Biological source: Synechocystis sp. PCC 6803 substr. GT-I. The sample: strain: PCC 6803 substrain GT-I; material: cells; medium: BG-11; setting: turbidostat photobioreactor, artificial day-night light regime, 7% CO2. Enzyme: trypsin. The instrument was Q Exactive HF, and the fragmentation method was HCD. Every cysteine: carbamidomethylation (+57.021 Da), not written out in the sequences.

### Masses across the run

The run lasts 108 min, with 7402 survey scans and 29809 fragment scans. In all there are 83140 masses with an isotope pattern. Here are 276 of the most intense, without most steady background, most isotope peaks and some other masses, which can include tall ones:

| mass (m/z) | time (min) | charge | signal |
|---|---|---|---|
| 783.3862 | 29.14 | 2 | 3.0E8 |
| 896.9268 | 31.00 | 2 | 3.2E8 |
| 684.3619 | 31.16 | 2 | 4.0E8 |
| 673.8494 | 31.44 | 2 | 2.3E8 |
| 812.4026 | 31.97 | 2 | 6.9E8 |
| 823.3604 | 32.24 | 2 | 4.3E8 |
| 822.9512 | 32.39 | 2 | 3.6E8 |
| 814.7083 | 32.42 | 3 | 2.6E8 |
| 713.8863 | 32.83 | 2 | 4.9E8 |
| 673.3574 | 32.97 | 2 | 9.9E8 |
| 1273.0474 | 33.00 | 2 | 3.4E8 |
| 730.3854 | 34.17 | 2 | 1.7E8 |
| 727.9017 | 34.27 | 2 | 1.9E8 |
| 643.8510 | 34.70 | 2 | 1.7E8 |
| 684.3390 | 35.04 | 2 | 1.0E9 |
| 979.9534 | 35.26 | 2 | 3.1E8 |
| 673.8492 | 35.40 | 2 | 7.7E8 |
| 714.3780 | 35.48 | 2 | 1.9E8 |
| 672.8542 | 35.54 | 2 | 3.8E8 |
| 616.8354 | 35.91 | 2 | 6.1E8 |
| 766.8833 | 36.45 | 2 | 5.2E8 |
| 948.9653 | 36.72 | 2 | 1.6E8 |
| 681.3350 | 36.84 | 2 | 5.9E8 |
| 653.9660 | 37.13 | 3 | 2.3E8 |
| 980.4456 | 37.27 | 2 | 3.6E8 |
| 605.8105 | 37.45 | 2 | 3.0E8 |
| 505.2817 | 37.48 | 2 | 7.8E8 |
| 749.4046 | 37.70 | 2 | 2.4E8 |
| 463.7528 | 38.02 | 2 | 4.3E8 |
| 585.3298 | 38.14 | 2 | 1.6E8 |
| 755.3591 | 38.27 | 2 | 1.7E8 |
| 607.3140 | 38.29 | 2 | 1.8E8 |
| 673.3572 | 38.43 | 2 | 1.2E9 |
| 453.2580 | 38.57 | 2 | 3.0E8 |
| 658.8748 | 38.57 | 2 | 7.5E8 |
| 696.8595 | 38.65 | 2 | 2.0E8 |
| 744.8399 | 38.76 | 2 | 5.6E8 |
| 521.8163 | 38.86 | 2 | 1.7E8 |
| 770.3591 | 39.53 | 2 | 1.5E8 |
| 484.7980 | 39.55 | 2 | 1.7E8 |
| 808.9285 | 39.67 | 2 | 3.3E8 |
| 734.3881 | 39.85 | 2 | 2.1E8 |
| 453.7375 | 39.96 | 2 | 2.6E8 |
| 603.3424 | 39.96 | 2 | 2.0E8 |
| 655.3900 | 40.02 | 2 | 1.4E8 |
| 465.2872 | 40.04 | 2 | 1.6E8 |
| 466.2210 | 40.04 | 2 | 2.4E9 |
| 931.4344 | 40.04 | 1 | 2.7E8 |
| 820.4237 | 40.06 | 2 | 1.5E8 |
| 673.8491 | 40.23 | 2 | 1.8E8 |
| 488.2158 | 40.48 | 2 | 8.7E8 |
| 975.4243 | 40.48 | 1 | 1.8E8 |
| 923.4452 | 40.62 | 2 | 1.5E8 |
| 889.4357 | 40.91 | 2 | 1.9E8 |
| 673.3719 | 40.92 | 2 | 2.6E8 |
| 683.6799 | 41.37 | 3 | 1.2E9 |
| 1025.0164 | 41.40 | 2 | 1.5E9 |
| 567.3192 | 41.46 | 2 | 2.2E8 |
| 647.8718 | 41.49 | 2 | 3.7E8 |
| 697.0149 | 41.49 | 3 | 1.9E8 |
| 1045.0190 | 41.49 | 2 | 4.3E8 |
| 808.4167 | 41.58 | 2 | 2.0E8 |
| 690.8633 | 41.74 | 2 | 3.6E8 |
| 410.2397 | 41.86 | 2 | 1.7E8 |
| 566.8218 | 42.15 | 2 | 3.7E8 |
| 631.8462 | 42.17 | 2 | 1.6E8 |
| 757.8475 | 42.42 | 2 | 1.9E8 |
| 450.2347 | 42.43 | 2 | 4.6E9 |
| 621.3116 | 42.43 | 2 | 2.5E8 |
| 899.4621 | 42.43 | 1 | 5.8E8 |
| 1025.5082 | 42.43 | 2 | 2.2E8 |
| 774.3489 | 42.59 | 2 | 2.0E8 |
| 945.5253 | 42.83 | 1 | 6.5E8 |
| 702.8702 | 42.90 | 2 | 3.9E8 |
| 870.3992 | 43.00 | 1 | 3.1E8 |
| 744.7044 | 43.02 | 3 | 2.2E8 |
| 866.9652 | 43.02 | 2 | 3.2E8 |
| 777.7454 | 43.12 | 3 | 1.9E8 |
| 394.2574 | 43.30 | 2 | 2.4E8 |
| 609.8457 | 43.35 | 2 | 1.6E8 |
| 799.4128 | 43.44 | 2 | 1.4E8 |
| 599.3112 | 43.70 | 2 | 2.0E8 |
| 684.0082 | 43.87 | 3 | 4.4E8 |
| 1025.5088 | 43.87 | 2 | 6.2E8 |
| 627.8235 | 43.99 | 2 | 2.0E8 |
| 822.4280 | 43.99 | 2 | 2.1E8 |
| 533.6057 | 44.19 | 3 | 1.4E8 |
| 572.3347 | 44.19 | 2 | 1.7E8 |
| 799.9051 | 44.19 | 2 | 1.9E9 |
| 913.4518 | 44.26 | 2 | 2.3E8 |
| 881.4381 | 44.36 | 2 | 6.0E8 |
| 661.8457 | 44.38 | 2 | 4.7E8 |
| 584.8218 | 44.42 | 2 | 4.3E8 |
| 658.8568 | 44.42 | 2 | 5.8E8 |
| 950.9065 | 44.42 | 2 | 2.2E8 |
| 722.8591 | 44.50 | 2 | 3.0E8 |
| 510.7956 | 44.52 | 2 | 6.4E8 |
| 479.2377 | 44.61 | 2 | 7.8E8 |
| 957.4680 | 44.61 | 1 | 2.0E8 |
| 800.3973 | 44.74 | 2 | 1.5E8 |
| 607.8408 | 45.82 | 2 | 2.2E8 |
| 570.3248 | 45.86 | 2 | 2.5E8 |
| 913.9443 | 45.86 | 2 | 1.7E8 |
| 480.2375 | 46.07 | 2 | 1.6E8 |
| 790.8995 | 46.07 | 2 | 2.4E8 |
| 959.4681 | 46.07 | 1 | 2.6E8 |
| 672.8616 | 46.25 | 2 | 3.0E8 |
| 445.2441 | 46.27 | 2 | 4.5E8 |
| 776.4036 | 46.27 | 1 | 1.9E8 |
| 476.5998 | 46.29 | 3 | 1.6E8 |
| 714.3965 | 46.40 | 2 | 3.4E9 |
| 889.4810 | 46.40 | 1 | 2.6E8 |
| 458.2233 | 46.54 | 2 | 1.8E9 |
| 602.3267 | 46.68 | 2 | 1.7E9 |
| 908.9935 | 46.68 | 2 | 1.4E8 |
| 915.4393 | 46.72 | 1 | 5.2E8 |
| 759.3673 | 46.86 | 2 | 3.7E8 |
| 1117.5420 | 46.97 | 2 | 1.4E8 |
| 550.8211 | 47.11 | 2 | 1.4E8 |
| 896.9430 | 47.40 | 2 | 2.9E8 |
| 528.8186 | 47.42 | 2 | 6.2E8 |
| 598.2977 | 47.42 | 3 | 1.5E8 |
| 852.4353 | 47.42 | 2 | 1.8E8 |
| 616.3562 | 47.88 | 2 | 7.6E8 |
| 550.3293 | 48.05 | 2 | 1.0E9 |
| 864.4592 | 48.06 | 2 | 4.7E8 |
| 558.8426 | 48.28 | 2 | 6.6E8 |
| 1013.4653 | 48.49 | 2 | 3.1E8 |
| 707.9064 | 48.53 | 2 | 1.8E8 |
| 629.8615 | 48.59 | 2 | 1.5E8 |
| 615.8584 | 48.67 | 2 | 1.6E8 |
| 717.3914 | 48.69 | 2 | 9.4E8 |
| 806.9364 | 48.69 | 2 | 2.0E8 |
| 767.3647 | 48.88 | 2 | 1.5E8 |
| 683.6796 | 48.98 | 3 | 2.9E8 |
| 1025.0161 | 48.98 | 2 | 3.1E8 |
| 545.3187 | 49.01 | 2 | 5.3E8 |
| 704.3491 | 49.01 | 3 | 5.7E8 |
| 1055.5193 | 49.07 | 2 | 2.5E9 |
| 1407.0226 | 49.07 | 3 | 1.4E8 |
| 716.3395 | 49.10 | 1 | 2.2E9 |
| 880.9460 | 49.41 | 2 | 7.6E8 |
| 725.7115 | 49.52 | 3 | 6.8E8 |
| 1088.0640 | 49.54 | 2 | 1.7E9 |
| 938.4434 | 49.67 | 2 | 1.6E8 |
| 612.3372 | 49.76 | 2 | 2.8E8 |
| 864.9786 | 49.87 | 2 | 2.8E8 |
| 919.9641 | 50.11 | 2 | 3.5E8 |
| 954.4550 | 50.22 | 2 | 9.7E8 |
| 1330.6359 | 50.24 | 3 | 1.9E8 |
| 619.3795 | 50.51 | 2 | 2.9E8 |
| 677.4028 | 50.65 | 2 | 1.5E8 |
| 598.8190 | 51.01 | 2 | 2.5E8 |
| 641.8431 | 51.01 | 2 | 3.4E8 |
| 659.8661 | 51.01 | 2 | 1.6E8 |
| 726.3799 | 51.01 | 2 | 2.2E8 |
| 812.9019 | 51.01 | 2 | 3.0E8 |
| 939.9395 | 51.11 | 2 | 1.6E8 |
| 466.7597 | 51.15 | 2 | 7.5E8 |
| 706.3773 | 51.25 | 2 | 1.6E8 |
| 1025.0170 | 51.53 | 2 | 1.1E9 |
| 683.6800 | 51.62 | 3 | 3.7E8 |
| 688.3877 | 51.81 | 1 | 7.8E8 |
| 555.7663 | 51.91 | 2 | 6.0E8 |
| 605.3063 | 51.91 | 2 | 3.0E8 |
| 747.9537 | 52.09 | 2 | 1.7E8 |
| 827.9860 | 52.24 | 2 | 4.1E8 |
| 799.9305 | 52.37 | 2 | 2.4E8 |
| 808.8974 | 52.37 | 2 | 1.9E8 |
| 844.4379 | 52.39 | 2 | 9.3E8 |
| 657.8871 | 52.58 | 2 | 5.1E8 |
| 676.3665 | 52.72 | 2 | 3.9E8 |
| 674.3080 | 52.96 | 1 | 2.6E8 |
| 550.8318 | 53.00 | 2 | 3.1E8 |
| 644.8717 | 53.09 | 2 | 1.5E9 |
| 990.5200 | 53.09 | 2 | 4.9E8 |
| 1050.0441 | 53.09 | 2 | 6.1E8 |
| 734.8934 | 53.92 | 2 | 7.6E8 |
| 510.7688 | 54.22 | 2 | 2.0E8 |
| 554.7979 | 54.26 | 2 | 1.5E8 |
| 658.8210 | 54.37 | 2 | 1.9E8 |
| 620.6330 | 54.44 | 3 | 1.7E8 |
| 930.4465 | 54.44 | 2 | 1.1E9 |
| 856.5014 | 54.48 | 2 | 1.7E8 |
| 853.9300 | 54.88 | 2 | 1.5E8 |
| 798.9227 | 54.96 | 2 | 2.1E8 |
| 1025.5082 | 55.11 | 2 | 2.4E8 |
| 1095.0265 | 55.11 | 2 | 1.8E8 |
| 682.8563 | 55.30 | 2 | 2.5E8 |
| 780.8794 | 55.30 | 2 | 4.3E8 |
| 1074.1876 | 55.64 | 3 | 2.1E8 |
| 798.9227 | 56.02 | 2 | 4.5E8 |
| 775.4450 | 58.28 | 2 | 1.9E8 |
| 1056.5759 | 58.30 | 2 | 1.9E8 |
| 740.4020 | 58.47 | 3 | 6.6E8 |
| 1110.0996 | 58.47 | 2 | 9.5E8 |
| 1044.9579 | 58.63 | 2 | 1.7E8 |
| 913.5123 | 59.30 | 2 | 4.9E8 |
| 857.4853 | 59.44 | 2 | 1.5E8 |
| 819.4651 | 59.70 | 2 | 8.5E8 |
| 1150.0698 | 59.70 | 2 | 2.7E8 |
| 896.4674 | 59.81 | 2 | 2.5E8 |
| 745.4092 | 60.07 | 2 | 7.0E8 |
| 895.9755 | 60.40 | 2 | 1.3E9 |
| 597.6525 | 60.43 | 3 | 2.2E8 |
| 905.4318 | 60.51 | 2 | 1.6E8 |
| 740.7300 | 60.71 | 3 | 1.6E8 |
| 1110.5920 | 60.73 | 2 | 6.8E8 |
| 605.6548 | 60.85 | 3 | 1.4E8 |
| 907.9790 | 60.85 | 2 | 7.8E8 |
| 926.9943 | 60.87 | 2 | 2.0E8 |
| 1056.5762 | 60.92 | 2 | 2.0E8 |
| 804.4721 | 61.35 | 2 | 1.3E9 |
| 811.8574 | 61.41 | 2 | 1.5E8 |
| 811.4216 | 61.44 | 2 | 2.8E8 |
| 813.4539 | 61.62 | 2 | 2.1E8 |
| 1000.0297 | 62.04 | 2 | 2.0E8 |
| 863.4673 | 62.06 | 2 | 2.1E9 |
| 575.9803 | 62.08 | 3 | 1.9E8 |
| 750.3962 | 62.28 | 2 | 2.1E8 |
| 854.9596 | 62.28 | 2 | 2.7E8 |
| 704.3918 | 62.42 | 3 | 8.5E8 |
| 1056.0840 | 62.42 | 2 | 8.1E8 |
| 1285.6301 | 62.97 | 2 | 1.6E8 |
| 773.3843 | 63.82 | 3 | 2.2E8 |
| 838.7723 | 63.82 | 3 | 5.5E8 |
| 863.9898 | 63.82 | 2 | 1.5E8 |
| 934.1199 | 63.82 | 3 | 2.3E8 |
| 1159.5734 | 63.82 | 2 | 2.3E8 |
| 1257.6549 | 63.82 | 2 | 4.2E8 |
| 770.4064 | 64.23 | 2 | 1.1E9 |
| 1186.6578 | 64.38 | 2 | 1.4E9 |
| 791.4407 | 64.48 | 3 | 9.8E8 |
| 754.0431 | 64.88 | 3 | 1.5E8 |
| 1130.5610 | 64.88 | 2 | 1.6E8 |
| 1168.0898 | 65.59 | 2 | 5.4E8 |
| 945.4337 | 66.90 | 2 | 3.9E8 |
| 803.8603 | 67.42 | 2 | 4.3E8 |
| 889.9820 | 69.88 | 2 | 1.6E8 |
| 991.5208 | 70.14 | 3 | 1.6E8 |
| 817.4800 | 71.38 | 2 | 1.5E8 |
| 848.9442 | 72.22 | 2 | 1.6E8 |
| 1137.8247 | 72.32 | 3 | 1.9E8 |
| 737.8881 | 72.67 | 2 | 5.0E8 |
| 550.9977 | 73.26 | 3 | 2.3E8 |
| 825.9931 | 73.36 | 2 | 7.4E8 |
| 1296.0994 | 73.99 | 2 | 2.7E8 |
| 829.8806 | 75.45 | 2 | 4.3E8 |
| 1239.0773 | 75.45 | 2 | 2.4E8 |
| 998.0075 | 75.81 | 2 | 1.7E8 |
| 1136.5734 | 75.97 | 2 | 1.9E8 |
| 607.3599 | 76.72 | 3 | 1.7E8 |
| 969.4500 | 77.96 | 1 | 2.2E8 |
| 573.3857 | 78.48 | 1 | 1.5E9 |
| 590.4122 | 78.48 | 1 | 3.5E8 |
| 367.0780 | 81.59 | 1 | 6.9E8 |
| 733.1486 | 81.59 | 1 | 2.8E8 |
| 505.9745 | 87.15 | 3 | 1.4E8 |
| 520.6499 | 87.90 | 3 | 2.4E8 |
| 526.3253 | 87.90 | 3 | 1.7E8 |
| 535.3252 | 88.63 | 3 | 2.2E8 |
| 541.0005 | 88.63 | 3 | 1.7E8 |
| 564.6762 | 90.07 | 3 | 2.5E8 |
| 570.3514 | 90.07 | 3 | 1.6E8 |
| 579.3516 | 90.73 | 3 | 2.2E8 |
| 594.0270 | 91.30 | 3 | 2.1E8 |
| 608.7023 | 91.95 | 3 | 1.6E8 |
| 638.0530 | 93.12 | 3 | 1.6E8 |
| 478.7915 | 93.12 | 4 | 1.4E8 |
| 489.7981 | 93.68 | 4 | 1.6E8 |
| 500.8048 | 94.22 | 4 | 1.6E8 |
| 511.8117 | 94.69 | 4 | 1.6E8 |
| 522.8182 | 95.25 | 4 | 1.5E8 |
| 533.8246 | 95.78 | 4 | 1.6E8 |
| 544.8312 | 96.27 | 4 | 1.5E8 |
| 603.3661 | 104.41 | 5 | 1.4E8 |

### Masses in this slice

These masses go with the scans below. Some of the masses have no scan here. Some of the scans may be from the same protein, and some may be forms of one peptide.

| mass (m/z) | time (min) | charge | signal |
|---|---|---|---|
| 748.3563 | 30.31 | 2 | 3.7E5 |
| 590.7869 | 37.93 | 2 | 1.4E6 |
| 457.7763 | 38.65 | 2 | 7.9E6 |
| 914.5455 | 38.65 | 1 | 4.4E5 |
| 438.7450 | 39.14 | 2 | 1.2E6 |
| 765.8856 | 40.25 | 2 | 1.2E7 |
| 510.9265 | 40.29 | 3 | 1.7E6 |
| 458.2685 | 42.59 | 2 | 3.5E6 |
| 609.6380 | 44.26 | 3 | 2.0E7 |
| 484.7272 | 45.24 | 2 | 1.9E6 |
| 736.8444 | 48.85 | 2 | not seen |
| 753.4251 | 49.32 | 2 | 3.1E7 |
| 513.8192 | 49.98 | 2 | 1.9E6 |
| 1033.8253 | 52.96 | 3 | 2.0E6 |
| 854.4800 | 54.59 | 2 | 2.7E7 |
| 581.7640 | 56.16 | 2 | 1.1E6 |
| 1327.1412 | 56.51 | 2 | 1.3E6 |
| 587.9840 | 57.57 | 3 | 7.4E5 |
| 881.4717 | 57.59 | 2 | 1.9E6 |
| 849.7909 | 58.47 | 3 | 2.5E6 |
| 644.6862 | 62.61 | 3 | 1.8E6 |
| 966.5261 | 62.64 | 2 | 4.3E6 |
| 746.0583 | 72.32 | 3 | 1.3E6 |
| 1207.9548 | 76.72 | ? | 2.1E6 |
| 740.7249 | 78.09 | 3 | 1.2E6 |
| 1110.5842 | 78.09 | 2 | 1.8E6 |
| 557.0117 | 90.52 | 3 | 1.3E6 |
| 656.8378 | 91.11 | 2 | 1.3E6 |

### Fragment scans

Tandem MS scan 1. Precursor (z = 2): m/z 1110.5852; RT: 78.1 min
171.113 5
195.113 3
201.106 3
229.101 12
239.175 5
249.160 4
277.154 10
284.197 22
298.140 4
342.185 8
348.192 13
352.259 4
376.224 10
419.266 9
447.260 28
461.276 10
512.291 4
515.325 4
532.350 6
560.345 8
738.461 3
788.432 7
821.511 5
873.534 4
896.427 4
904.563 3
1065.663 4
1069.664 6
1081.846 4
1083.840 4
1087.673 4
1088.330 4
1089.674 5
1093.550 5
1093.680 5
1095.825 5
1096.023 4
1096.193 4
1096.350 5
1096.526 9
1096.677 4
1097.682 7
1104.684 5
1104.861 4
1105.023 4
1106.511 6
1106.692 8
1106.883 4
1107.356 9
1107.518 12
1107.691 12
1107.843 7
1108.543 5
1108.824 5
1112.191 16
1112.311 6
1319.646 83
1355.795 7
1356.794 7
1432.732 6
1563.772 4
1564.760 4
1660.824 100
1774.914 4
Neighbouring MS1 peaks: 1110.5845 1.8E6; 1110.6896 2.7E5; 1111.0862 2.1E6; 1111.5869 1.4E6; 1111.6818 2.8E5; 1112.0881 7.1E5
Fragment ions: 1093.550 is y10+ | 1319.646 is y12+ +PE | 1432.732 is y13+ +I | 1563.772 is y14+ +M | 1660.824 is y15+ +P | 171.113 is b2+ +VA | 284.197 is b3+ +I | 447.260 is b4+ +Y | 560.345 is b5+ +L | 788.432 is b7+ +PM | 419.266 is a4+ | 532.350 is a5+ | 201.106 is internal PM-CO | 229.101 is internal PM | 249.160 is internal IY-CO | 277.154 is internal IY | 298.140 is internal PEA | 342.185 is internal LPM | 348.192 is internal AIY | 461.276 is internal AIYL
Call: VAIYLPMIPEAAITMLACSR, very likely

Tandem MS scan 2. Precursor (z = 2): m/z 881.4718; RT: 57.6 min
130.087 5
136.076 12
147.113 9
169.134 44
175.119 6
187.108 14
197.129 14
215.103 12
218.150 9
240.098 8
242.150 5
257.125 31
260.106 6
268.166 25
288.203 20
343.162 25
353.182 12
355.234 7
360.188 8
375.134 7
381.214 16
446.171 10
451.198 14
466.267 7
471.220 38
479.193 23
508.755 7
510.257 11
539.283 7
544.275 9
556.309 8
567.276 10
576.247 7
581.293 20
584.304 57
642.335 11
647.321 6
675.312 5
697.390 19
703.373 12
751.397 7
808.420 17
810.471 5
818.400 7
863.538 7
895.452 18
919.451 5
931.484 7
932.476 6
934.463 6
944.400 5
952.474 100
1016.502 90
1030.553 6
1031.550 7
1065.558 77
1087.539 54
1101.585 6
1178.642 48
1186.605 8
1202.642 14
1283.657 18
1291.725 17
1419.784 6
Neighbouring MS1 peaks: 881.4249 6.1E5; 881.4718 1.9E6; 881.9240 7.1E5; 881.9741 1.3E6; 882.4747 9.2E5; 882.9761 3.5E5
Fragment ions: 147.113 is y1+ +K | 218.150 is y2+ +A | 381.214 is y3+ +Y | 510.257 is y4+ +E | 581.293 is y5+ +A | 751.397 is y7+ +GI | 808.420 is y8+ +G | 895.452 is y9+ +S | 952.474 is y10+ +G | 1065.558 is y11+ +L | 1178.642 is y12+ +I | 1291.725 is y13+ +L | 1419.784 is y14+ +Q | 215.103 is b2+ +DV | 343.162 is b3+ +Q | 471.220 is b4+ +Q | 584.304 is b5+ +L | 697.390 is b6+ +I | 810.471 is b7+ +L | 130.087 is y1-NH3+ | 934.463 is y10-H2O+ | 567.276 is b5-NH3+ | 187.108 is a2+ | 556.309 is a5+ | 242.150 is internal QL | 257.125 is internal QQ | 355.234 is internal QLI | 136.076 is imm(Y)
Call: DVQQLILGSGGIAEYAK, near certain

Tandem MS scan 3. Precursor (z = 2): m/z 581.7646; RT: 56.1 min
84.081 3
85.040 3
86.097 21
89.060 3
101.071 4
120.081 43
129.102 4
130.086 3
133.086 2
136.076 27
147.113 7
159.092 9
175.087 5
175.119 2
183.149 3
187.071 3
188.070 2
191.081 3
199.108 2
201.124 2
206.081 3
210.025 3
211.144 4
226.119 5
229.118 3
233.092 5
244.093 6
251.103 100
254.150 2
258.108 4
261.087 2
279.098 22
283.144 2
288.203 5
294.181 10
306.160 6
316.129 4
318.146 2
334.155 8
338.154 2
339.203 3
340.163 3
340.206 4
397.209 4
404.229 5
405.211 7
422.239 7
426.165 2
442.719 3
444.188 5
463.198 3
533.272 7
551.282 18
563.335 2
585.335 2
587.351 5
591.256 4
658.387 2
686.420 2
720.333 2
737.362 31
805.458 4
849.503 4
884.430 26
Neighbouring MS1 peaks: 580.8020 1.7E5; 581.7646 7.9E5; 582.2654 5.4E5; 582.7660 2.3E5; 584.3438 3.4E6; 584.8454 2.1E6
Fragment ions: 147.113 is y1+ +K | 294.181 is y2+ +F | 422.239 is y3+ +Q | 551.282 is y4+ +E | 737.362 is y5+ +W | 884.430 is y6+ +F | 442.719 is y6++ | 279.098 is b2+ +DY | 426.165 is b3+ +F | 129.102 is y1-H2O+ | 130.086 is y1-NH3+ | 404.229 is y3-H2O+ | 405.211 is y3-NH3+ | 533.272 is y4-H2O+ | 720.333 is y5-NH3+ | 261.087 is b2-H2O+ | 251.103 is a2+ | 258.108 is internal EQ | 306.160 is internal FW-CO | 316.129 is internal WE | 334.155 is internal FW | 444.188 is internal WEQ | 463.198 is internal FWE | 591.256 is internal FWEQ | 84.081 is imm(K-NH3) | 101.071 is imm(Q) | 120.081 is imm(F) | 136.076 is imm(Y) | 159.092 is imm(W)
Call: DYFWEQFK, near certain

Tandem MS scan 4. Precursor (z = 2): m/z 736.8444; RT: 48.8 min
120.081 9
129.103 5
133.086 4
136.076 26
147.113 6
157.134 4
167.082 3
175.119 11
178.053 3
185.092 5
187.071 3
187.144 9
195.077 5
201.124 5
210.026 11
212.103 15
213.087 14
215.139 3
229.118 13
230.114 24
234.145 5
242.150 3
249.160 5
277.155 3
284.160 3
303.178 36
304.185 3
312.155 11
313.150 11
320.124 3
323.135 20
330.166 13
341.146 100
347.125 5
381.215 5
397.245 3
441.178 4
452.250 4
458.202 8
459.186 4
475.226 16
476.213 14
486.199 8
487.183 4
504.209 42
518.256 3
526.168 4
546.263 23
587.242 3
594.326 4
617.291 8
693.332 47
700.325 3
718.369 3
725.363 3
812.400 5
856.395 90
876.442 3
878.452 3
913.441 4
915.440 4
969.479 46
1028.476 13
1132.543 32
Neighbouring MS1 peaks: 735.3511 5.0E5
Fragment ions: 175.119 is y1+ +R | 303.178 is y3+ +GA | 475.226 is y5+ +GD | 546.263 is y6+ +A | 693.332 is y7+ +F | 856.395 is y8+ +Y | 969.479 is y9+ +L | 1132.543 is y10+ +Y | 213.087 is b2+ +(+26.02)-EG | 341.146 is b3+ +Q | 504.209 is b4+ +Y | 617.291 is b5+ +L | 458.202 is y5-NH3+ | 195.077 is b2-H2O+ | 323.135 is b3-H2O+ | 486.199 is b4-H2O+ | 487.183 is b4-NH3+ | 185.092 is a2+ | 313.150 is a3+ | 476.213 is a4+ | 249.160 is internal YL-CO | 277.155 is internal YL | 120.081 is imm(F) | 136.076 is imm(Y)
Call: (+26.02)-EGQYLYFAGDGAR, very likely

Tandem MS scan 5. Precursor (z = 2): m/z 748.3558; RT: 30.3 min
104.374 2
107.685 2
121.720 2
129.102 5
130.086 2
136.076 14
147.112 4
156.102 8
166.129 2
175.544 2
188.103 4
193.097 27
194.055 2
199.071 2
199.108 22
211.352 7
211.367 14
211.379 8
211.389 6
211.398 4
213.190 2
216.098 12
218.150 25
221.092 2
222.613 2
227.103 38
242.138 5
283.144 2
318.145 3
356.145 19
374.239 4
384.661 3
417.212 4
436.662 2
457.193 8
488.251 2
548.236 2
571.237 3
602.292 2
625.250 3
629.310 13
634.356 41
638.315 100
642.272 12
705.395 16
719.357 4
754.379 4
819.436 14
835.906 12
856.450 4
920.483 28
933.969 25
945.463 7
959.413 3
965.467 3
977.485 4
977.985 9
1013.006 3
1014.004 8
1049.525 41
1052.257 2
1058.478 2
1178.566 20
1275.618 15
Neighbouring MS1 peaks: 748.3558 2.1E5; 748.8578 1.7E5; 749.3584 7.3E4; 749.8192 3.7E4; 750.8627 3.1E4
Fragment ions: 147.112 is y1+ +K | 218.150 is y2+ +A | 374.239 is y4+ +GV | 634.356 is y6+ +PY | 705.395 is y7+ +A | 819.436 is y8+ +N | 920.483 is y9+ +T | 1049.525 is y10+ +E | 1178.566 is y11+ +E | 1275.618 is y12+ +P | 638.315 is y12++ | 221.092 is b2+ +GY | 318.145 is b3+ +P | 959.413 is b9+ | 129.102 is y1-H2O+ | 130.086 is y1-NH3+ | 629.310 is y12-H2O++ | 193.097 is a2+ | 188.103 is internal TN-CO | 199.108 is internal PE-CO | 216.098 is internal TN | 227.103 is internal PE | 356.145 is internal PEE | 417.212 is internal PYGV | 457.193 is internal PEET | 488.251 is internal PYGVA | 571.237 is internal PEETN | 642.272 is internal PEETNA | 136.076 is imm(Y)
Call: GYPEETNAPYGVAK, near certain

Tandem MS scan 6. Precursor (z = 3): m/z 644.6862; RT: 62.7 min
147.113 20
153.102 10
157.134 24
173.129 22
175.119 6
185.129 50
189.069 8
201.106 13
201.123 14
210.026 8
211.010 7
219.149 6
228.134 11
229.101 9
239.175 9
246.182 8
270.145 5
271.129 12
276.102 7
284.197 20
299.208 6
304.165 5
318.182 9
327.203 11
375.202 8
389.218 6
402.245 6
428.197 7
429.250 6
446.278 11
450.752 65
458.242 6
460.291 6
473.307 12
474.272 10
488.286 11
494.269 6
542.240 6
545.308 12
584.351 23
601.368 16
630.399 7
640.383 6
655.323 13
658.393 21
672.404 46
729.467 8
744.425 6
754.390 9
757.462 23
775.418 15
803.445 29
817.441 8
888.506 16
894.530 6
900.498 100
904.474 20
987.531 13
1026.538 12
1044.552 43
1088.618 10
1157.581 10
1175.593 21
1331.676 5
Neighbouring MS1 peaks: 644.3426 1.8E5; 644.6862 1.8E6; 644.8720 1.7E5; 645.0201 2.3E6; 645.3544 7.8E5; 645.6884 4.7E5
Fragment ions: 147.113 is y1+ +K | 246.182 is y2+ +V | 473.307 is y4+ +NL | 672.404 is y6+ +AQ | 803.445 is y7+ +M | 900.498 is y8+ +P | 450.752 is y8++ | 987.531 is y9+ +S | 494.269 is y9++ | 1044.552 is y10+ +G | 1175.593 is y11+ +M | 185.129 is b2+ +IA | 284.197 is b3+ +V | 488.286 is b5+ +FG | 601.368 is b6+ +L | 658.393 is b7+ +G | 757.462 is b8+ +V | 888.506 is b9+ +M | 1331.676 is b14+ | 1026.538 is y10-H2O+ | 1157.581 is y11-H2O+ | 640.383 is b7-H2O+ | 157.134 is a2+ | 460.291 is a5+ | 630.399 is a7+ | 729.467 is a8+ | 189.069 is internal MG | 201.106 is internal PM-CO | 228.134 is internal NL | 229.101 is internal PM | 276.102 is internal MGS | 304.165 is internal VFG | 318.182 is internal AVF | 327.203 is internal NLV | 375.202 is internal AVFG | 428.197 is internal PMAQ | 542.240 is internal PMAQN | 655.323 is internal PMAQNL
Call: IAVFGLGVMGSPMAQNLVK, near certain

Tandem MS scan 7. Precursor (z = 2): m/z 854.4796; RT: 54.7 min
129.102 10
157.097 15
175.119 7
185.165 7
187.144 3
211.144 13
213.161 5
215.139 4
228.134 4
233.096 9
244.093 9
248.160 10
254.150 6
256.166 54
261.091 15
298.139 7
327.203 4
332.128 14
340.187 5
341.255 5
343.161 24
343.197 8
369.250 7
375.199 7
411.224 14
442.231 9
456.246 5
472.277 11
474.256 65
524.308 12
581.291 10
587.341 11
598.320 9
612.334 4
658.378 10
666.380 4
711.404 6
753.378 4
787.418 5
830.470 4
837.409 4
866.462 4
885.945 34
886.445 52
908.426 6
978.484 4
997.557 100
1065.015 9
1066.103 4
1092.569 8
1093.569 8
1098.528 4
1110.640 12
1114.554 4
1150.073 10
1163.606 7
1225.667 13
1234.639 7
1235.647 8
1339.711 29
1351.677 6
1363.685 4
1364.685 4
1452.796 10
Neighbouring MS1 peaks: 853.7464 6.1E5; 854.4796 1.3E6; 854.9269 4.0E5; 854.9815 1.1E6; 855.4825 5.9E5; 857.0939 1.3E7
Fragment ions: 248.160 is y2+ +TK | 474.256 is y4+ +PE | 587.341 is y5+ +L | 658.378 is y6+ +A | 787.418 is y7+ +E | 997.557 is y9+ +PL | 1110.640 is y10+ +I | 1225.667 is y11+ +D | 1339.711 is y12+ +N | 1452.796 is y13+ +I | 157.097 is b2+ +GV | 256.166 is b3+ +V | 369.250 is b4+ +I | 598.320 is b6+ +ND | 711.404 is b7+ +I | 456.246 is y4-H2O+ | 581.291 is b6-NH3+ | 129.102 is a2+ | 341.255 is a4+ | 185.165 is internal VI-CO | 211.144 is internal IP | 213.161 is internal VI | 228.134 is internal IN | 327.203 is internal VIN | 340.187 is internal PLE | 343.161 is internal IND | 411.224 is internal PLEA | 442.231 is internal VIND | 524.308 is internal PLEAL
Call: GVVINDIPLEALPETK, near certain

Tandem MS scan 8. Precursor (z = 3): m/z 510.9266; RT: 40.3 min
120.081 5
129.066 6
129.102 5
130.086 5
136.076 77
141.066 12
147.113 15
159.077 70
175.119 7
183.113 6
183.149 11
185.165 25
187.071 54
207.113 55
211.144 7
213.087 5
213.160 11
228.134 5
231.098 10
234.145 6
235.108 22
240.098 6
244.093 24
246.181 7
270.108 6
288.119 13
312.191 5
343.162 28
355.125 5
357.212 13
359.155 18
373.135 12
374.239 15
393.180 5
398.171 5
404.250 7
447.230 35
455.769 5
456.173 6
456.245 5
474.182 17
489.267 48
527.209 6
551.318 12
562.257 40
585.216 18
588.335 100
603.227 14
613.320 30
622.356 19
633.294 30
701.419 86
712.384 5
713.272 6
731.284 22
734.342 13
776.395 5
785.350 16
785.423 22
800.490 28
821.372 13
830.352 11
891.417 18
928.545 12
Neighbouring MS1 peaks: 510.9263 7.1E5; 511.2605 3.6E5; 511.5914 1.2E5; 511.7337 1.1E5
Fragment ions: 147.113 is y1+ +K | 246.181 is y2+ +V | 374.239 is y3+ +Q | 489.267 is y4+ +D | 588.335 is y5+ +V | 701.419 is y6+ +I | 800.490 is y7+ +V | 928.545 is y8+ +Q | 187.071 is b2+ +DA | 244.093 is b3+ +G | 373.135 is b4+ +E | 474.182 is b5+ +T | 603.227 is b6+ +E | 731.284 is b7+ +Q | 830.352 is b8+ +V | 129.102 is y1-H2O+ | 130.086 is y1-NH3+ | 357.212 is y3-NH3+ | 455.769 is y8-H2O++ | 355.125 is b4-H2O+ | 456.173 is b5-H2O+ | 585.216 is b6-H2O+ | 713.272 is b7-H2O+ | 159.077 is a2+ | 129.066 is internal AG | 185.165 is internal VI-CO | 213.087 is internal ET-H2O | 213.160 is internal VI | 228.134 is internal QV | 231.098 is internal ET | 270.108 is internal GET-H2O | 288.119 is internal GET | 343.162 is internal VDQ | 359.155 is internal TEQ | 456.245 is internal IVDQ
Call: DAGETEQVIVDQVK, near certain

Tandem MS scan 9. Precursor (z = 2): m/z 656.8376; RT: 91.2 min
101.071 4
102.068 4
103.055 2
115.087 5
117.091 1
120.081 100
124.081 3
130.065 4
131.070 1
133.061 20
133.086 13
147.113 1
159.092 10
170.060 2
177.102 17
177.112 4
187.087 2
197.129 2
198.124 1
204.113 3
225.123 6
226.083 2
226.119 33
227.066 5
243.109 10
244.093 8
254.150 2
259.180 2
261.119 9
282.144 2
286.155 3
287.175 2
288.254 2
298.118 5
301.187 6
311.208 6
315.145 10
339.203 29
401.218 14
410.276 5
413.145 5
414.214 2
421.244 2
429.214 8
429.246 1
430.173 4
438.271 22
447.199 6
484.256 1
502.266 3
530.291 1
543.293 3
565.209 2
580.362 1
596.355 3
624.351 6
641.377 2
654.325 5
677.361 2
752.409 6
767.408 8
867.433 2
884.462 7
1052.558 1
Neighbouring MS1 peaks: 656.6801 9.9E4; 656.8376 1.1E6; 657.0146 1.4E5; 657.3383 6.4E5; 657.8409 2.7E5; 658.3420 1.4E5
Fragment ions: 339.203 is b3+ +QLP | 438.271 is b4+ +V | 624.351 is b5+ +W | 225.123 is b2-NH3+ | 421.244 is b4-NH3+ | 101.071 is a1+ | 311.208 is a3+ | 410.276 is a4+ | 596.355 is a5+ | 159.092 is imm(W)
Call: QLPVWGDGSPTR, likely

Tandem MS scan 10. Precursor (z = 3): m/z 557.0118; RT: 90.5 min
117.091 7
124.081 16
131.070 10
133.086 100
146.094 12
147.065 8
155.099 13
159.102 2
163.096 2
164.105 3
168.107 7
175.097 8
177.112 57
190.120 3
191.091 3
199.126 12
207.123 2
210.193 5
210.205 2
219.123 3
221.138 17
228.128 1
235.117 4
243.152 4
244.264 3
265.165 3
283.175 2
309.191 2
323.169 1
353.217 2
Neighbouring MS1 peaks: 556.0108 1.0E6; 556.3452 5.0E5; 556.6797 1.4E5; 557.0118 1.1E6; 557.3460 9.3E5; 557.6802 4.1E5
Fragment ions: no assignments
Call: unassigned

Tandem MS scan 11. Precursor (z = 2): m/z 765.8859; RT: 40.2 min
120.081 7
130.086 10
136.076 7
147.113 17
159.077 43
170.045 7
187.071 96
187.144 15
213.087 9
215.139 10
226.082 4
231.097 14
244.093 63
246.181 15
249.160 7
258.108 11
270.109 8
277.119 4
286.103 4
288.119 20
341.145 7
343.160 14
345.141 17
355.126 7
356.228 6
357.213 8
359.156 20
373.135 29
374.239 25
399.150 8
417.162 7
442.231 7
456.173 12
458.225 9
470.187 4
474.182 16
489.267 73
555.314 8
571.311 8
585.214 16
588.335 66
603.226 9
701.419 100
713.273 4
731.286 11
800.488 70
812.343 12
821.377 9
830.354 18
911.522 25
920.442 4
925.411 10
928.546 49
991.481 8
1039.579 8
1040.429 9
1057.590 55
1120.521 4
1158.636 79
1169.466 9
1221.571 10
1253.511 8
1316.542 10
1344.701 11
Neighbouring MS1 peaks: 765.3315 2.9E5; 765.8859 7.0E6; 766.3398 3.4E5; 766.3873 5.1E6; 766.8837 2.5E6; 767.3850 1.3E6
The same neutral mass as scan 8, in a different charge state and at about the same time. Recurring here: scan 8's y1+, y2+, y3+, y4+, y5+, y6+, y7+ and y8+.
Fragment ions: 147.113 is y1+ +K | 246.181 is y2+ +V | 374.239 is y3+ +Q | 489.267 is y4+ +D | 588.335 is y5+ +V | 701.419 is y6+ +I | 800.488 is y7+ +V | 928.546 is y8+ +Q | 1057.590 is y9+ +E | 1158.636 is y10+ +T | 1344.701 is y12+ +GE | 187.071 is b2+ +DA | 244.093 is b3+ +G | 373.135 is b4+ +E | 474.182 is b5+ +T | 603.226 is b6+ +E | 731.286 is b7+ +Q | 830.354 is b8+ +V | 130.086 is y1-NH3+ | 356.228 is y3-H2O+ | 357.213 is y3-NH3+ | 571.311 is y5-NH3+ | 911.522 is y8-NH3+ | 1039.579 is y9-H2O+ | 226.082 is b3-H2O+ | 355.126 is b4-H2O+ | 456.173 is b5-H2O+ | 585.214 is b6-H2O+ | 713.273 is b7-H2O+ | 812.343 is b8-H2O+ | 159.077 is a2+ | 345.141 is a4+ | 213.087 is internal ET-H2O | 231.097 is internal ET | 258.108 is internal EQ | 270.109 is internal GET-H2O | 288.119 is internal GET | 341.145 is internal TEQ-H2O | 343.160 is internal VDQ | 359.156 is internal TEQ | 417.162 is internal GETE | 442.231 is internal VDQV | 458.225 is internal TEQV
Call: DAGETEQVIVDQVK, near certain

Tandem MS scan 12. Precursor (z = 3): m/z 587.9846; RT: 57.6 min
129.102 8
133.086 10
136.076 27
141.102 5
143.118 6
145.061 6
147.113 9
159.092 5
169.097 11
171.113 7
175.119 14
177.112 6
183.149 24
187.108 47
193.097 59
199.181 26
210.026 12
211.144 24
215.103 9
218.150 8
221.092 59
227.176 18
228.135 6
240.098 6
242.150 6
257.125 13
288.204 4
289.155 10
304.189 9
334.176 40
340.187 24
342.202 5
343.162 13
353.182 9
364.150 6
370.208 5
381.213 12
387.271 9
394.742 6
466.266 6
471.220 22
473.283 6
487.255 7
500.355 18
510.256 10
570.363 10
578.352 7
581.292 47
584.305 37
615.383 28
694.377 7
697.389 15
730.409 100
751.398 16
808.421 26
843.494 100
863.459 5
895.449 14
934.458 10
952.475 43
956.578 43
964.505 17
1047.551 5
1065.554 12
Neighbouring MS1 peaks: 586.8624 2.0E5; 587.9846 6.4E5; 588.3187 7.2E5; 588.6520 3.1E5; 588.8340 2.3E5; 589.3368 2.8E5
The same neutral mass as scan 2, at another charge and at about the same time. Shared peaks include scan 2's y3+, y4+, y5+, y7+, y8+, y9+, y10+ and y11+.
Fragment ions: 147.113 is y1+ +K | 218.150 is y2+ +A | 381.213 is y3+ +Y | 510.256 is y4+ +E | 581.292 is y5+ +A | 694.377 is y6+ +I | 751.398 is y7+ +G | 808.421 is y8+ +G | 895.449 is y9+ +S | 952.475 is y10+ +G | 1065.554 is y11+ +L | 215.103 is b2+ +DV | 343.162 is b3+ +Q | 471.220 is b4+ +Q | 584.305 is b5+ +L | 697.389 is b6+ +I | 129.102 is y1-H2O+ | 934.458 is y10-H2O+ | 1047.551 is y11-H2O+ | 187.108 is a2+ | 228.135 is internal GGI | 242.150 is internal GIA | 364.150 is internal AEY | 370.208 is internal QQL | 136.076 is imm(Y)
Call: DVQQLILGSGGIAEYAK, near certain

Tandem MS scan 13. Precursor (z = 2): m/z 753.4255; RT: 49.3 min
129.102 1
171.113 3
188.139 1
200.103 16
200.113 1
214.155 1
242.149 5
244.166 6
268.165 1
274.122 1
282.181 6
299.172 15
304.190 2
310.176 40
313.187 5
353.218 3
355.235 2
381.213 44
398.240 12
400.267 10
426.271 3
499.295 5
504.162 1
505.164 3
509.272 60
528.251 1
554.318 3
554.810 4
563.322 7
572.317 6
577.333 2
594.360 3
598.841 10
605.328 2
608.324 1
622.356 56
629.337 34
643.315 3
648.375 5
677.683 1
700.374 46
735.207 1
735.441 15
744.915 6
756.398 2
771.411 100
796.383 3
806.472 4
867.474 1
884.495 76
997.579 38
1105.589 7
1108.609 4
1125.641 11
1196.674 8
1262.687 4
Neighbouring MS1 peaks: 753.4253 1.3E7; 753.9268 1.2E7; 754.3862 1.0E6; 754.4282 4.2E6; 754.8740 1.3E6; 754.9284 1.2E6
Fragment ions: 244.166 is y2+ +PK | 400.267 is y3+ +R | 572.317 is y5+ +GD | 629.337 is y6+ +G | 700.374 is y7+ +A | 771.411 is y8+ +A | 884.495 is y9+ +I | 997.579 is y10+ +L | 499.295 is y10++ | 1125.641 is y11+ +Q | 563.322 is y11++ | 1196.674 is y12+ +A | 598.841 is y12++ | 648.375 is y13++ +V | 310.176 is b3+ +(-17.03)-QVV | 381.213 is b4+ +A | 509.272 is b5+ +Q | 622.356 is b6+ +L | 735.441 is b7+ +I | 806.472 is b8+ +A | 1262.687 is b13+ | 129.102 is y1-H2O+ | 867.474 is y9-NH3+ | 1108.609 is y11-NH3+ | 554.318 is y11-H2O++ | 554.810 is y11-NH3++ | 605.328 is b6-NH3+ | 282.181 is a3+ | 353.218 is a4+ | 594.360 is a6+ | 744.915 is p-NH3++ | 171.113 is internal VA | 200.103 is internal AQ | 214.155 is internal QL-CO | 242.149 is internal QL | 299.172 is internal VAQ | 313.187 is internal AQL | 355.235 is internal QLI | 398.240 is internal VVAQ | 426.271 is internal AQLI
Call: (-17.03)-QVVAQLIAAGGDRPK, near certain

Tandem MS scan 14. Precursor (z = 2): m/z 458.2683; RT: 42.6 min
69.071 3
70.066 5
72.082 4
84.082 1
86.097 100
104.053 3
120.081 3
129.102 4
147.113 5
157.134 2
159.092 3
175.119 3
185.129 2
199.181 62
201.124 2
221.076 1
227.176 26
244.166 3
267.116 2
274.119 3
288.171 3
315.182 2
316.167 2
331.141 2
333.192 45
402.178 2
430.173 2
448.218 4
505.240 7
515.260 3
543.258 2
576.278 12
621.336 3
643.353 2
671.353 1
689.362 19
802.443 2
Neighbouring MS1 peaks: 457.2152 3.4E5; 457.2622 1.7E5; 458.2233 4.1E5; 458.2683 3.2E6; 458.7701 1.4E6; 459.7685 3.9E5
Fragment ions: 147.113 is y1+ +K | 333.192 is y2+ +W | 448.218 is y3+ +N(+0.98) | 505.240 is y4+ +G | 576.278 is y5+ +A | 689.362 is y6+ +I | 802.443 is y7+ +I | 227.176 is b2+ +II | 129.102 is y1-H2O+ | 315.182 is y2-H2O+ | 316.167 is y2-NH3+ | 199.181 is a2+ | 157.134 is internal IA-CO | 185.129 is internal IA | 430.173 is internal AGN(+0.98)W | 84.082 is imm(K-NH3) | 86.097 is imm(L/I) | 159.092 is imm(W)
Call: IIIAGN(+0.98)WK, near certain

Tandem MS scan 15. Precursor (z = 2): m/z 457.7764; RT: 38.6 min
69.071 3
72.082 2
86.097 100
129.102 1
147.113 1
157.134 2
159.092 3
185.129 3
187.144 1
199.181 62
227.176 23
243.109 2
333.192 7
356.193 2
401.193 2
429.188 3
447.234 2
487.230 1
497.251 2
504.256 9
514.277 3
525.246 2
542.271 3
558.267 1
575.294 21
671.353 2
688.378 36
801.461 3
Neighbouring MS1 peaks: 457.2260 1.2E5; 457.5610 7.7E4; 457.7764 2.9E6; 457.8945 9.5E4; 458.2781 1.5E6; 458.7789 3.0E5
Compared with scan 14, this peptide measures about 0.98 Da lighter. The peaks in common include scan 14's b2+, y1+ and y2+. Shifted by that mass: that scan's y3+ to 447.234, y4+ to 504.256, y5+ to 575.294, y6+ to 688.378, y7+ to 801.461.
Fragment ions: 147.113 is y1+ +K | 333.192 is y2+ +W | 447.234 is y3+ +N | 504.256 is y4+ +G | 575.294 is y5+ +A | 688.378 is y6+ +I | 801.461 is y7+ +I | 227.176 is b2+ +II | 129.102 is y1-H2O+ | 487.230 is y4-NH3+ | 558.267 is y5-NH3+ | 671.353 is y6-NH3+ | 199.181 is a2+ | 157.134 is internal IA-CO | 185.129 is internal IA | 243.109 is internal AGN | 356.193 is internal IAGN | 429.188 is internal AGNW | 86.097 is imm(L/I) | 159.092 is imm(W)
Call: IIIAGNWK, near certain

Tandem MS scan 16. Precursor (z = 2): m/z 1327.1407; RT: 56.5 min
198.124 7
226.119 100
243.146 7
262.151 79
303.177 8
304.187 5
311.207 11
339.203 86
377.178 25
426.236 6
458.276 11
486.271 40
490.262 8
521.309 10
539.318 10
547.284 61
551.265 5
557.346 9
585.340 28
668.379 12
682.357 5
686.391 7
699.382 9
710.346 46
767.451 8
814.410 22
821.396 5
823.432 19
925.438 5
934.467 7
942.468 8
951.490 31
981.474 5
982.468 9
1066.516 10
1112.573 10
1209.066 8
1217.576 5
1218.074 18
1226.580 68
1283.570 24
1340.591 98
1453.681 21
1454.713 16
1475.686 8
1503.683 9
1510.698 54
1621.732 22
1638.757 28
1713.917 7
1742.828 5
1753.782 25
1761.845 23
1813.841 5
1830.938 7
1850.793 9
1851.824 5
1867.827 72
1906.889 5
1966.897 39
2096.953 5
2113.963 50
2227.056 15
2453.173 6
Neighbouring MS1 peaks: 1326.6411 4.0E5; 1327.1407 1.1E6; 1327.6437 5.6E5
Fragment ions: no assignments
Call: unknown

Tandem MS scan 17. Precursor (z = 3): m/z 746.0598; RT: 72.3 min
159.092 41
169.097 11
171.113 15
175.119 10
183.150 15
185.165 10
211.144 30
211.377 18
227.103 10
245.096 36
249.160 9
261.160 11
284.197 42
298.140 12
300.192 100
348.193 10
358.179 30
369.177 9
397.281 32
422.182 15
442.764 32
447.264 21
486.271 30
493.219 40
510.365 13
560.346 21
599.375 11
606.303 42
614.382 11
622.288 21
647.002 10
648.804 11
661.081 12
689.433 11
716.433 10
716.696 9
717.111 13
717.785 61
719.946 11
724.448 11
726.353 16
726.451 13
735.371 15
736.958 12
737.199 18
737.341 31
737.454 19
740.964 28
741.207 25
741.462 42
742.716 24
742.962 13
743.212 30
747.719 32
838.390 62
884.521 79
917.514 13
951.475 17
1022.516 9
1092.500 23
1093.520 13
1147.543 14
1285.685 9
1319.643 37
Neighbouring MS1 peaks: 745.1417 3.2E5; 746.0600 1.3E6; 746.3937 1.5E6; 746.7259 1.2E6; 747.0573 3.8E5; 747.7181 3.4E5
Against scan 1, the neutral mass is about 16.00 Da heavier. The peaks in common include that scan's b2+, b3+, b4+, b5+ and y12+.
Fragment ions: 175.119 is y1+ +R | 422.182 is y3+ +CS | 493.219 is y4+ +A | 606.303 is y5+ +L | 737.341 is y6+ +M | 369.177 is y6++ | 838.390 is y7+ +T | 951.475 is y8+ +I | 1022.516 is y9+ +A | 1319.643 is y12+ +PEA | 171.113 is b2+ +VA | 284.197 is b3+ +I | 447.264 is b4+ +Y | 560.346 is b5+ +L | 917.514 is b8+ +PM(+15.99)I | 1285.685 is b12+ | 298.140 is internal PEA | 348.193 is internal AIY | 358.179 is internal LPM(+15.99)
Call: VAIYLPM(+15.99)IPEAAITMLACSR, near certain

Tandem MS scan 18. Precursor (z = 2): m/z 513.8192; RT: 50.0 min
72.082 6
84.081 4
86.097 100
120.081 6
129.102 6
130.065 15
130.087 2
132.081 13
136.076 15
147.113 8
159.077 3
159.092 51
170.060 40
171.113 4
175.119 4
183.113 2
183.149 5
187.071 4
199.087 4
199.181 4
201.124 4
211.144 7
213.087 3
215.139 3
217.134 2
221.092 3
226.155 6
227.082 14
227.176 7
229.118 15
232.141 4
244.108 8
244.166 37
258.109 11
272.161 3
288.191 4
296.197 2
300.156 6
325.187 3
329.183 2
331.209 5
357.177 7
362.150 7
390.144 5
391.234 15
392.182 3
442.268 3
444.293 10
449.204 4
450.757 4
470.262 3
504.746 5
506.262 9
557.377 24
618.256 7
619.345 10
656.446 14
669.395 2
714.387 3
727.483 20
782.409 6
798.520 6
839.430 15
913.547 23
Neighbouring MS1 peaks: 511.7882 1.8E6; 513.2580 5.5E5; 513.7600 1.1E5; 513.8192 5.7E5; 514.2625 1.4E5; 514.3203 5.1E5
Fragment ions: 175.119 is y1+ +R | 232.141 is y2+ +G | 331.209 is y3+ +V | 444.293 is y4+ +L | 557.377 is y5+ +L | 656.446 is y6+ +V | 727.483 is y7+ +A | 798.520 is y8+ +A | 913.547 is y9+ +N(+0.98) | 229.118 is b2+ +IN(+0.98) | 300.156 is b3+ +A | 470.262 is b5+ +AV | 201.124 is a2+ | 272.161 is a3+ | 442.268 is a5+ | 258.109 is internal N(+0.98)AA | 357.177 is internal N(+0.98)AAV | 72.082 is imm(V) | 86.097 is imm(L/I)
Call: IN(+0.98)AAVLLVGR, near certain

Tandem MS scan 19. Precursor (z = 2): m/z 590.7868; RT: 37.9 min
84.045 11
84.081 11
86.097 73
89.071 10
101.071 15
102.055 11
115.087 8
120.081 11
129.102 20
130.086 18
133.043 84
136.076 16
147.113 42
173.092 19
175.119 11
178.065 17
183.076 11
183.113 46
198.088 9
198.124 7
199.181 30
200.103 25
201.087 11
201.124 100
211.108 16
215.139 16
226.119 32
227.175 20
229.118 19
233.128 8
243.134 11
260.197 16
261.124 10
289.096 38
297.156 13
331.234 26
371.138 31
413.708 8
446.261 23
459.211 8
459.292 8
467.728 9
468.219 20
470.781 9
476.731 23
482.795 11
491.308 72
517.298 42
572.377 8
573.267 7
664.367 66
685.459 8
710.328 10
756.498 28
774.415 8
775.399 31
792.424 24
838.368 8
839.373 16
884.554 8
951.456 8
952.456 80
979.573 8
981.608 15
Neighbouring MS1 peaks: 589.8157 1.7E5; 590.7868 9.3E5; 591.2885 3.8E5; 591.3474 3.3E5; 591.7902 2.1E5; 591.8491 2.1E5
Fragment ions: 147.113 is y1+ +K | 260.197 is y2+ +L | 331.234 is y3+ +A | 446.261 is y4+ +N(+0.98) | 517.298 is y5+ +A | 664.367 is y6+ +F | 792.424 is y7+ +Q | 952.456 is y8+ +C | 476.731 is y8++ | 229.118 is b2+ +EV | 129.102 is y1-H2O+ | 130.086 is y1-NH3+ | 775.399 is y7-NH3+ | 468.219 is y8-NH3++ | 211.108 is b2-H2O+ | 371.138 is b3-H2O+ | 102.055 is a1+ | 201.124 is a2+ | 289.096 is internal CQ | 84.045 is imm(E-H2O) | 84.081 is imm(K-NH3) | 86.097 is imm(L/I) | 101.071 is imm(Q) | 120.081 is imm(F) | 133.043 is imm(C(cam))
Call: EVCQFAN(+0.98)ALK, near certain

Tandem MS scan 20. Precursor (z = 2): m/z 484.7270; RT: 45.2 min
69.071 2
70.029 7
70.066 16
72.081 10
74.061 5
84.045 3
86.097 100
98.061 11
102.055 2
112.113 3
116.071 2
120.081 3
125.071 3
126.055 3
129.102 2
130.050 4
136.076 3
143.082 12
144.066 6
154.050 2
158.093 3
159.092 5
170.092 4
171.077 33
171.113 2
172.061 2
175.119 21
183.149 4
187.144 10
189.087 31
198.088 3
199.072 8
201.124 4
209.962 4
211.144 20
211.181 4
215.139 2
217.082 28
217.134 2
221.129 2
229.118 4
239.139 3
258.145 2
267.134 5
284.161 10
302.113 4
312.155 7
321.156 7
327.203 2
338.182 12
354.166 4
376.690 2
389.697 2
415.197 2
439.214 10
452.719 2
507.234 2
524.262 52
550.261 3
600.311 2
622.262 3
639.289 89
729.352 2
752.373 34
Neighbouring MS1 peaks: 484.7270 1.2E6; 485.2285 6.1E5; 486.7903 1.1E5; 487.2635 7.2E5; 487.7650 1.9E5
Fragment ions: 175.119 is y1+ +R | 338.182 is y2+ +Y | 524.262 is y3+ +W | 639.289 is y4+ +D | 752.373 is y5+ +I | 376.690 is y5++ | 217.082 is b2+ +N(+0.98)T | 158.093 is y1-NH3+ | 321.156 is y2-NH3+ | 507.234 is y3-NH3+ | 622.262 is y4-NH3+ | 199.072 is b2-H2O+ | 312.155 is b3-H2O+ | 189.087 is a2+ | 187.144 is internal TI-CO | 201.124 is internal ID-CO | 215.139 is internal TI | 229.118 is internal ID | 302.113 is internal DW | 415.197 is internal IDW | 74.061 is imm(T) | 86.097 is imm(L/I) | 136.076 is imm(Y) | 159.092 is imm(W)
Call: N(+0.98)TIDWYR, near certain

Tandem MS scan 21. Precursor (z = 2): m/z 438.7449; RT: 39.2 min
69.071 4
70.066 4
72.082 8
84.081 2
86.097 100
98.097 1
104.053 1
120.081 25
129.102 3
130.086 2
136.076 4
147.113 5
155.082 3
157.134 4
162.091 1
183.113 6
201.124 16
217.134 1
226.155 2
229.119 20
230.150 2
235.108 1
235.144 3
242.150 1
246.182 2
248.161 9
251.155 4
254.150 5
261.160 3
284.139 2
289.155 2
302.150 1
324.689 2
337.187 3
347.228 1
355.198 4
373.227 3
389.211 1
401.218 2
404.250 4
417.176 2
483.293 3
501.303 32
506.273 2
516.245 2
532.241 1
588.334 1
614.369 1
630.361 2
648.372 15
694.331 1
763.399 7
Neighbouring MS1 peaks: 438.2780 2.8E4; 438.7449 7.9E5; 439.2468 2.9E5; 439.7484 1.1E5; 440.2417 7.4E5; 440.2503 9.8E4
Fragment ions: 147.113 is y1+ +K | 248.161 is y2+ +T | 347.228 is y3+ +V | 404.250 is y4+ +G | 501.303 is y5+ +P | 251.155 is y5++ | 648.372 is y6+ +F | 324.689 is y6++ | 763.399 is y7+ +D | 229.119 is b2+ +ID | 129.102 is y1-H2O+ | 130.086 is y1-NH3+ | 230.150 is y2-H2O+ | 483.293 is y5-H2O+ | 242.150 is y5-H2O++ | 630.361 is y6-H2O+ | 201.124 is a2+ | 155.082 is internal PG | 254.150 is internal PGV | 302.150 is internal FPG | 355.198 is internal PGVT | 401.218 is internal FPGV | 417.176 is internal DFPG | 70.066 is imm(P) | 72.082 is imm(V) | 84.081 is imm(K-NH3) | 86.097 is imm(L/I) | 120.081 is imm(F)
Call: IDFPGVTK, near certain

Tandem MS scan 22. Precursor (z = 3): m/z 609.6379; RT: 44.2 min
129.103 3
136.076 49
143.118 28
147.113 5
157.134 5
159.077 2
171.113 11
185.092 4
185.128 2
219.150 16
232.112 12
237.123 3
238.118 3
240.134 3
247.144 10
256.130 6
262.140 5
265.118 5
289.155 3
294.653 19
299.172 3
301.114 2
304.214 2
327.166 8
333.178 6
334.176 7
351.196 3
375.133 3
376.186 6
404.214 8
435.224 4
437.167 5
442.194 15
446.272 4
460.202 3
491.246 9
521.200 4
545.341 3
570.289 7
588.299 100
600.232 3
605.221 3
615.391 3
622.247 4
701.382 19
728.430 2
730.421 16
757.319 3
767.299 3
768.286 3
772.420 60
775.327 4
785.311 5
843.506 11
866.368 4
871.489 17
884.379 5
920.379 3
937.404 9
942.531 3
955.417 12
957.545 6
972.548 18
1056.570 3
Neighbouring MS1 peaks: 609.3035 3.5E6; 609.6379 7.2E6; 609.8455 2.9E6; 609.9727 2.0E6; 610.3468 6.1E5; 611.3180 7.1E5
Fragment ions: no assignments
Call: no peptide assigned
Some peaks fit a peptide that may have been co-isolated: FVELGQVSAIR/2 at m/z 609.85, with 247.144 is b2+ | 376.186 is b3+ | 446.272 is y4+ | 545.341 is y5+ | 730.421 is y7+ | 843.506 is y8+ | 972.548 is y9+

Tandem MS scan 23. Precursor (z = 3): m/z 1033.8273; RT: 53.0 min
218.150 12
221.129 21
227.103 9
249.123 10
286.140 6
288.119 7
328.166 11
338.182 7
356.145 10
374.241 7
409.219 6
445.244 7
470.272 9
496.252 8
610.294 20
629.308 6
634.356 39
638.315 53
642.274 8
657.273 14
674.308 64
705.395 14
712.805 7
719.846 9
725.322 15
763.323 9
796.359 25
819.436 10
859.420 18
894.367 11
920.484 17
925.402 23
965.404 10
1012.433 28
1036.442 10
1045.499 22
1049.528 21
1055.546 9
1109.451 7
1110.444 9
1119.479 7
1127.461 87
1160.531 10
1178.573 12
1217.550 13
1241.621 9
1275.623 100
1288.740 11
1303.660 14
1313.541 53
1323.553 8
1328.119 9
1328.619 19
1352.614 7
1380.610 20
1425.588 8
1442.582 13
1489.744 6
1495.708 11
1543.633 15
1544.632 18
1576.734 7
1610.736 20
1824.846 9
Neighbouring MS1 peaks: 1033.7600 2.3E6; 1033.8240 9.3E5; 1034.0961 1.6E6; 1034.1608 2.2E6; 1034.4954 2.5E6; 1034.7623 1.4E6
Compared with scan 5, the neutral mass is about 1603.76 Da heavier. Shared peaks include that scan's y6+, y7+, y8+, y9+, y10+, y11+, y12+ and y12++. Moved by the same mass: that scan's b2+ to 1824.846 (b15+ here).
Fragment ions: 218.150 is y2+ +AK | 374.241 is y4+ +GV | 634.356 is y6+ +PY | 705.395 is y7+ +A | 819.436 is y8+ +N | 920.484 is y9+ +T | 1049.528 is y10+ +E | 1178.573 is y11+ +E | 1275.623 is y12+ +P | 638.315 is y12++ | 719.846 is y13++ +Y | 1495.708 is y14+ +G | 1610.736 is y15+ +N(+0.98) | 1328.119 is y23++ | 249.123 is b2+ +FT | 445.244 is b4+ +PV | 1303.660 is b11+ | 1489.744 is b12+ +W | 1824.846 is b15+ +N(+0.98)GY | 629.308 is y12-H2O++ | 328.166 is b3-H2O+ | 221.129 is a2+ | 356.145 is internal PEE | 642.274 is internal PEETNA | 1328.619 is y23++ 13C
Call: FTPVPFKEEDLWN(+0.98)GYPEETNAPYGVAK, near certain

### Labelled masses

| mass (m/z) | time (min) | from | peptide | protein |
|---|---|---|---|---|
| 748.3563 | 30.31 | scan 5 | GYPEETNAPYGVAK | fcl |
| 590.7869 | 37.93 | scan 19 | EVCQFAN(+0.98)ALK | acsA |
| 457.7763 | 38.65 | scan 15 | IIIAGNWK | tpiA |
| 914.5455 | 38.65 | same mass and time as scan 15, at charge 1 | IIIAGNWK | tpiA |
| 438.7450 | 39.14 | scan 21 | IDFPGVTK | Slr1501 protein (P72625) |
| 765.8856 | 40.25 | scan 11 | DAGETEQVIVDQVK | tpiA |
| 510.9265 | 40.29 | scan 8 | DAGETEQVIVDQVK | tpiA |
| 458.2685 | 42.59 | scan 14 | IIIAGN(+0.98)WK | tpiA |
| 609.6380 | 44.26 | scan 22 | no label | - |
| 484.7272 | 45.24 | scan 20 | N(+0.98)TIDWYR | fcl |
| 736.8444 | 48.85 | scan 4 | (+26.02)-EGQYLYFAGDGAR | acsA |
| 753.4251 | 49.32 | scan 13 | (-17.03)-QVVAQLIAAGGDRPK | fcl |
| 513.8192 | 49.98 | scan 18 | IN(+0.98)AAVLLVGR | slr0039 |
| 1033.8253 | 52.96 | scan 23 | FTPVPFKEEDLWN(+0.98)GYPEETNAPYGVAK | fcl |
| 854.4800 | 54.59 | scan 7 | GVVINDIPLEALPETK | slr0039 |
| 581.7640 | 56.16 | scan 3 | DYFWEQFK | Slr1501 protein (P72625) |
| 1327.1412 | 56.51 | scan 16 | no label | - |
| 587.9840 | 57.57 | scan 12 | DVQQLILGSGGIAEYAK | slr0229 |
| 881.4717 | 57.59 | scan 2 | DVQQLILGSGGIAEYAK | slr0229 |
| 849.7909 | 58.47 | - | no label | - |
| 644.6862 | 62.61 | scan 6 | IAVFGLGVMGSPMAQNLVK | slr0229 |
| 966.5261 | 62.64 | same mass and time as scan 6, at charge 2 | IAVFGLGVMGSPMAQNLVK | slr0229 |
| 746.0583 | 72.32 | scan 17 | VAIYLPM(+15.99)IPEAAITMLACSR | acsA |
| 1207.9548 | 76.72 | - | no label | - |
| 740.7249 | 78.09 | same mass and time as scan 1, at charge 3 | VAIYLPMIPEAAITMLACSR | acsA |
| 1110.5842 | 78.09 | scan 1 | VAIYLPMIPEAAITMLACSR | acsA |
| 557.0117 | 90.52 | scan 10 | no label | - |
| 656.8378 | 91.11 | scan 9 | QLPVWGDGSPTR (uncertain) | fcl, if the peptide is right |

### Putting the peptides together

- Scans 1, 4, 17 and 19: 3 peptides of Acetyl-coenzyme A synthetase (acsA, Q55404). These scans cover residues 122-131, 141-160 and 501-513 of its 653 residues.
- Scans 2, 6 and 12: 2 peptides of Uncharacterized oxidoreductase slr0229 (slr0229, Q55702). These scans cover residues 6-24 and 74-90 of its 290 residues.
- Scans 3 and 21: 2 peptides of Slr1501 protein (slr1501, P72625). These scans cover residues 204-219 of its 225 residues.
- Scans 5, 13, 20 and 23: 4 peptides of GDP-L-fucose synthase (fcl, P72585). These scans cover residues 21-35, 117-143 and 302-308 of its 312 residues. Scan 9 may belong here too.
- Scans 7 and 18: 2 peptides of Uncharacterized protein slr0039 (slr0039, Q55458). These scans cover residues 138-147 and 170-185 of its 357 residues.
- Scans 8, 11, 14 and 15: 2 peptides of Triosephosphate isomerase (tpiA, Q59994). These scans cover residues 4-11 and 136-149 of its 242 residues.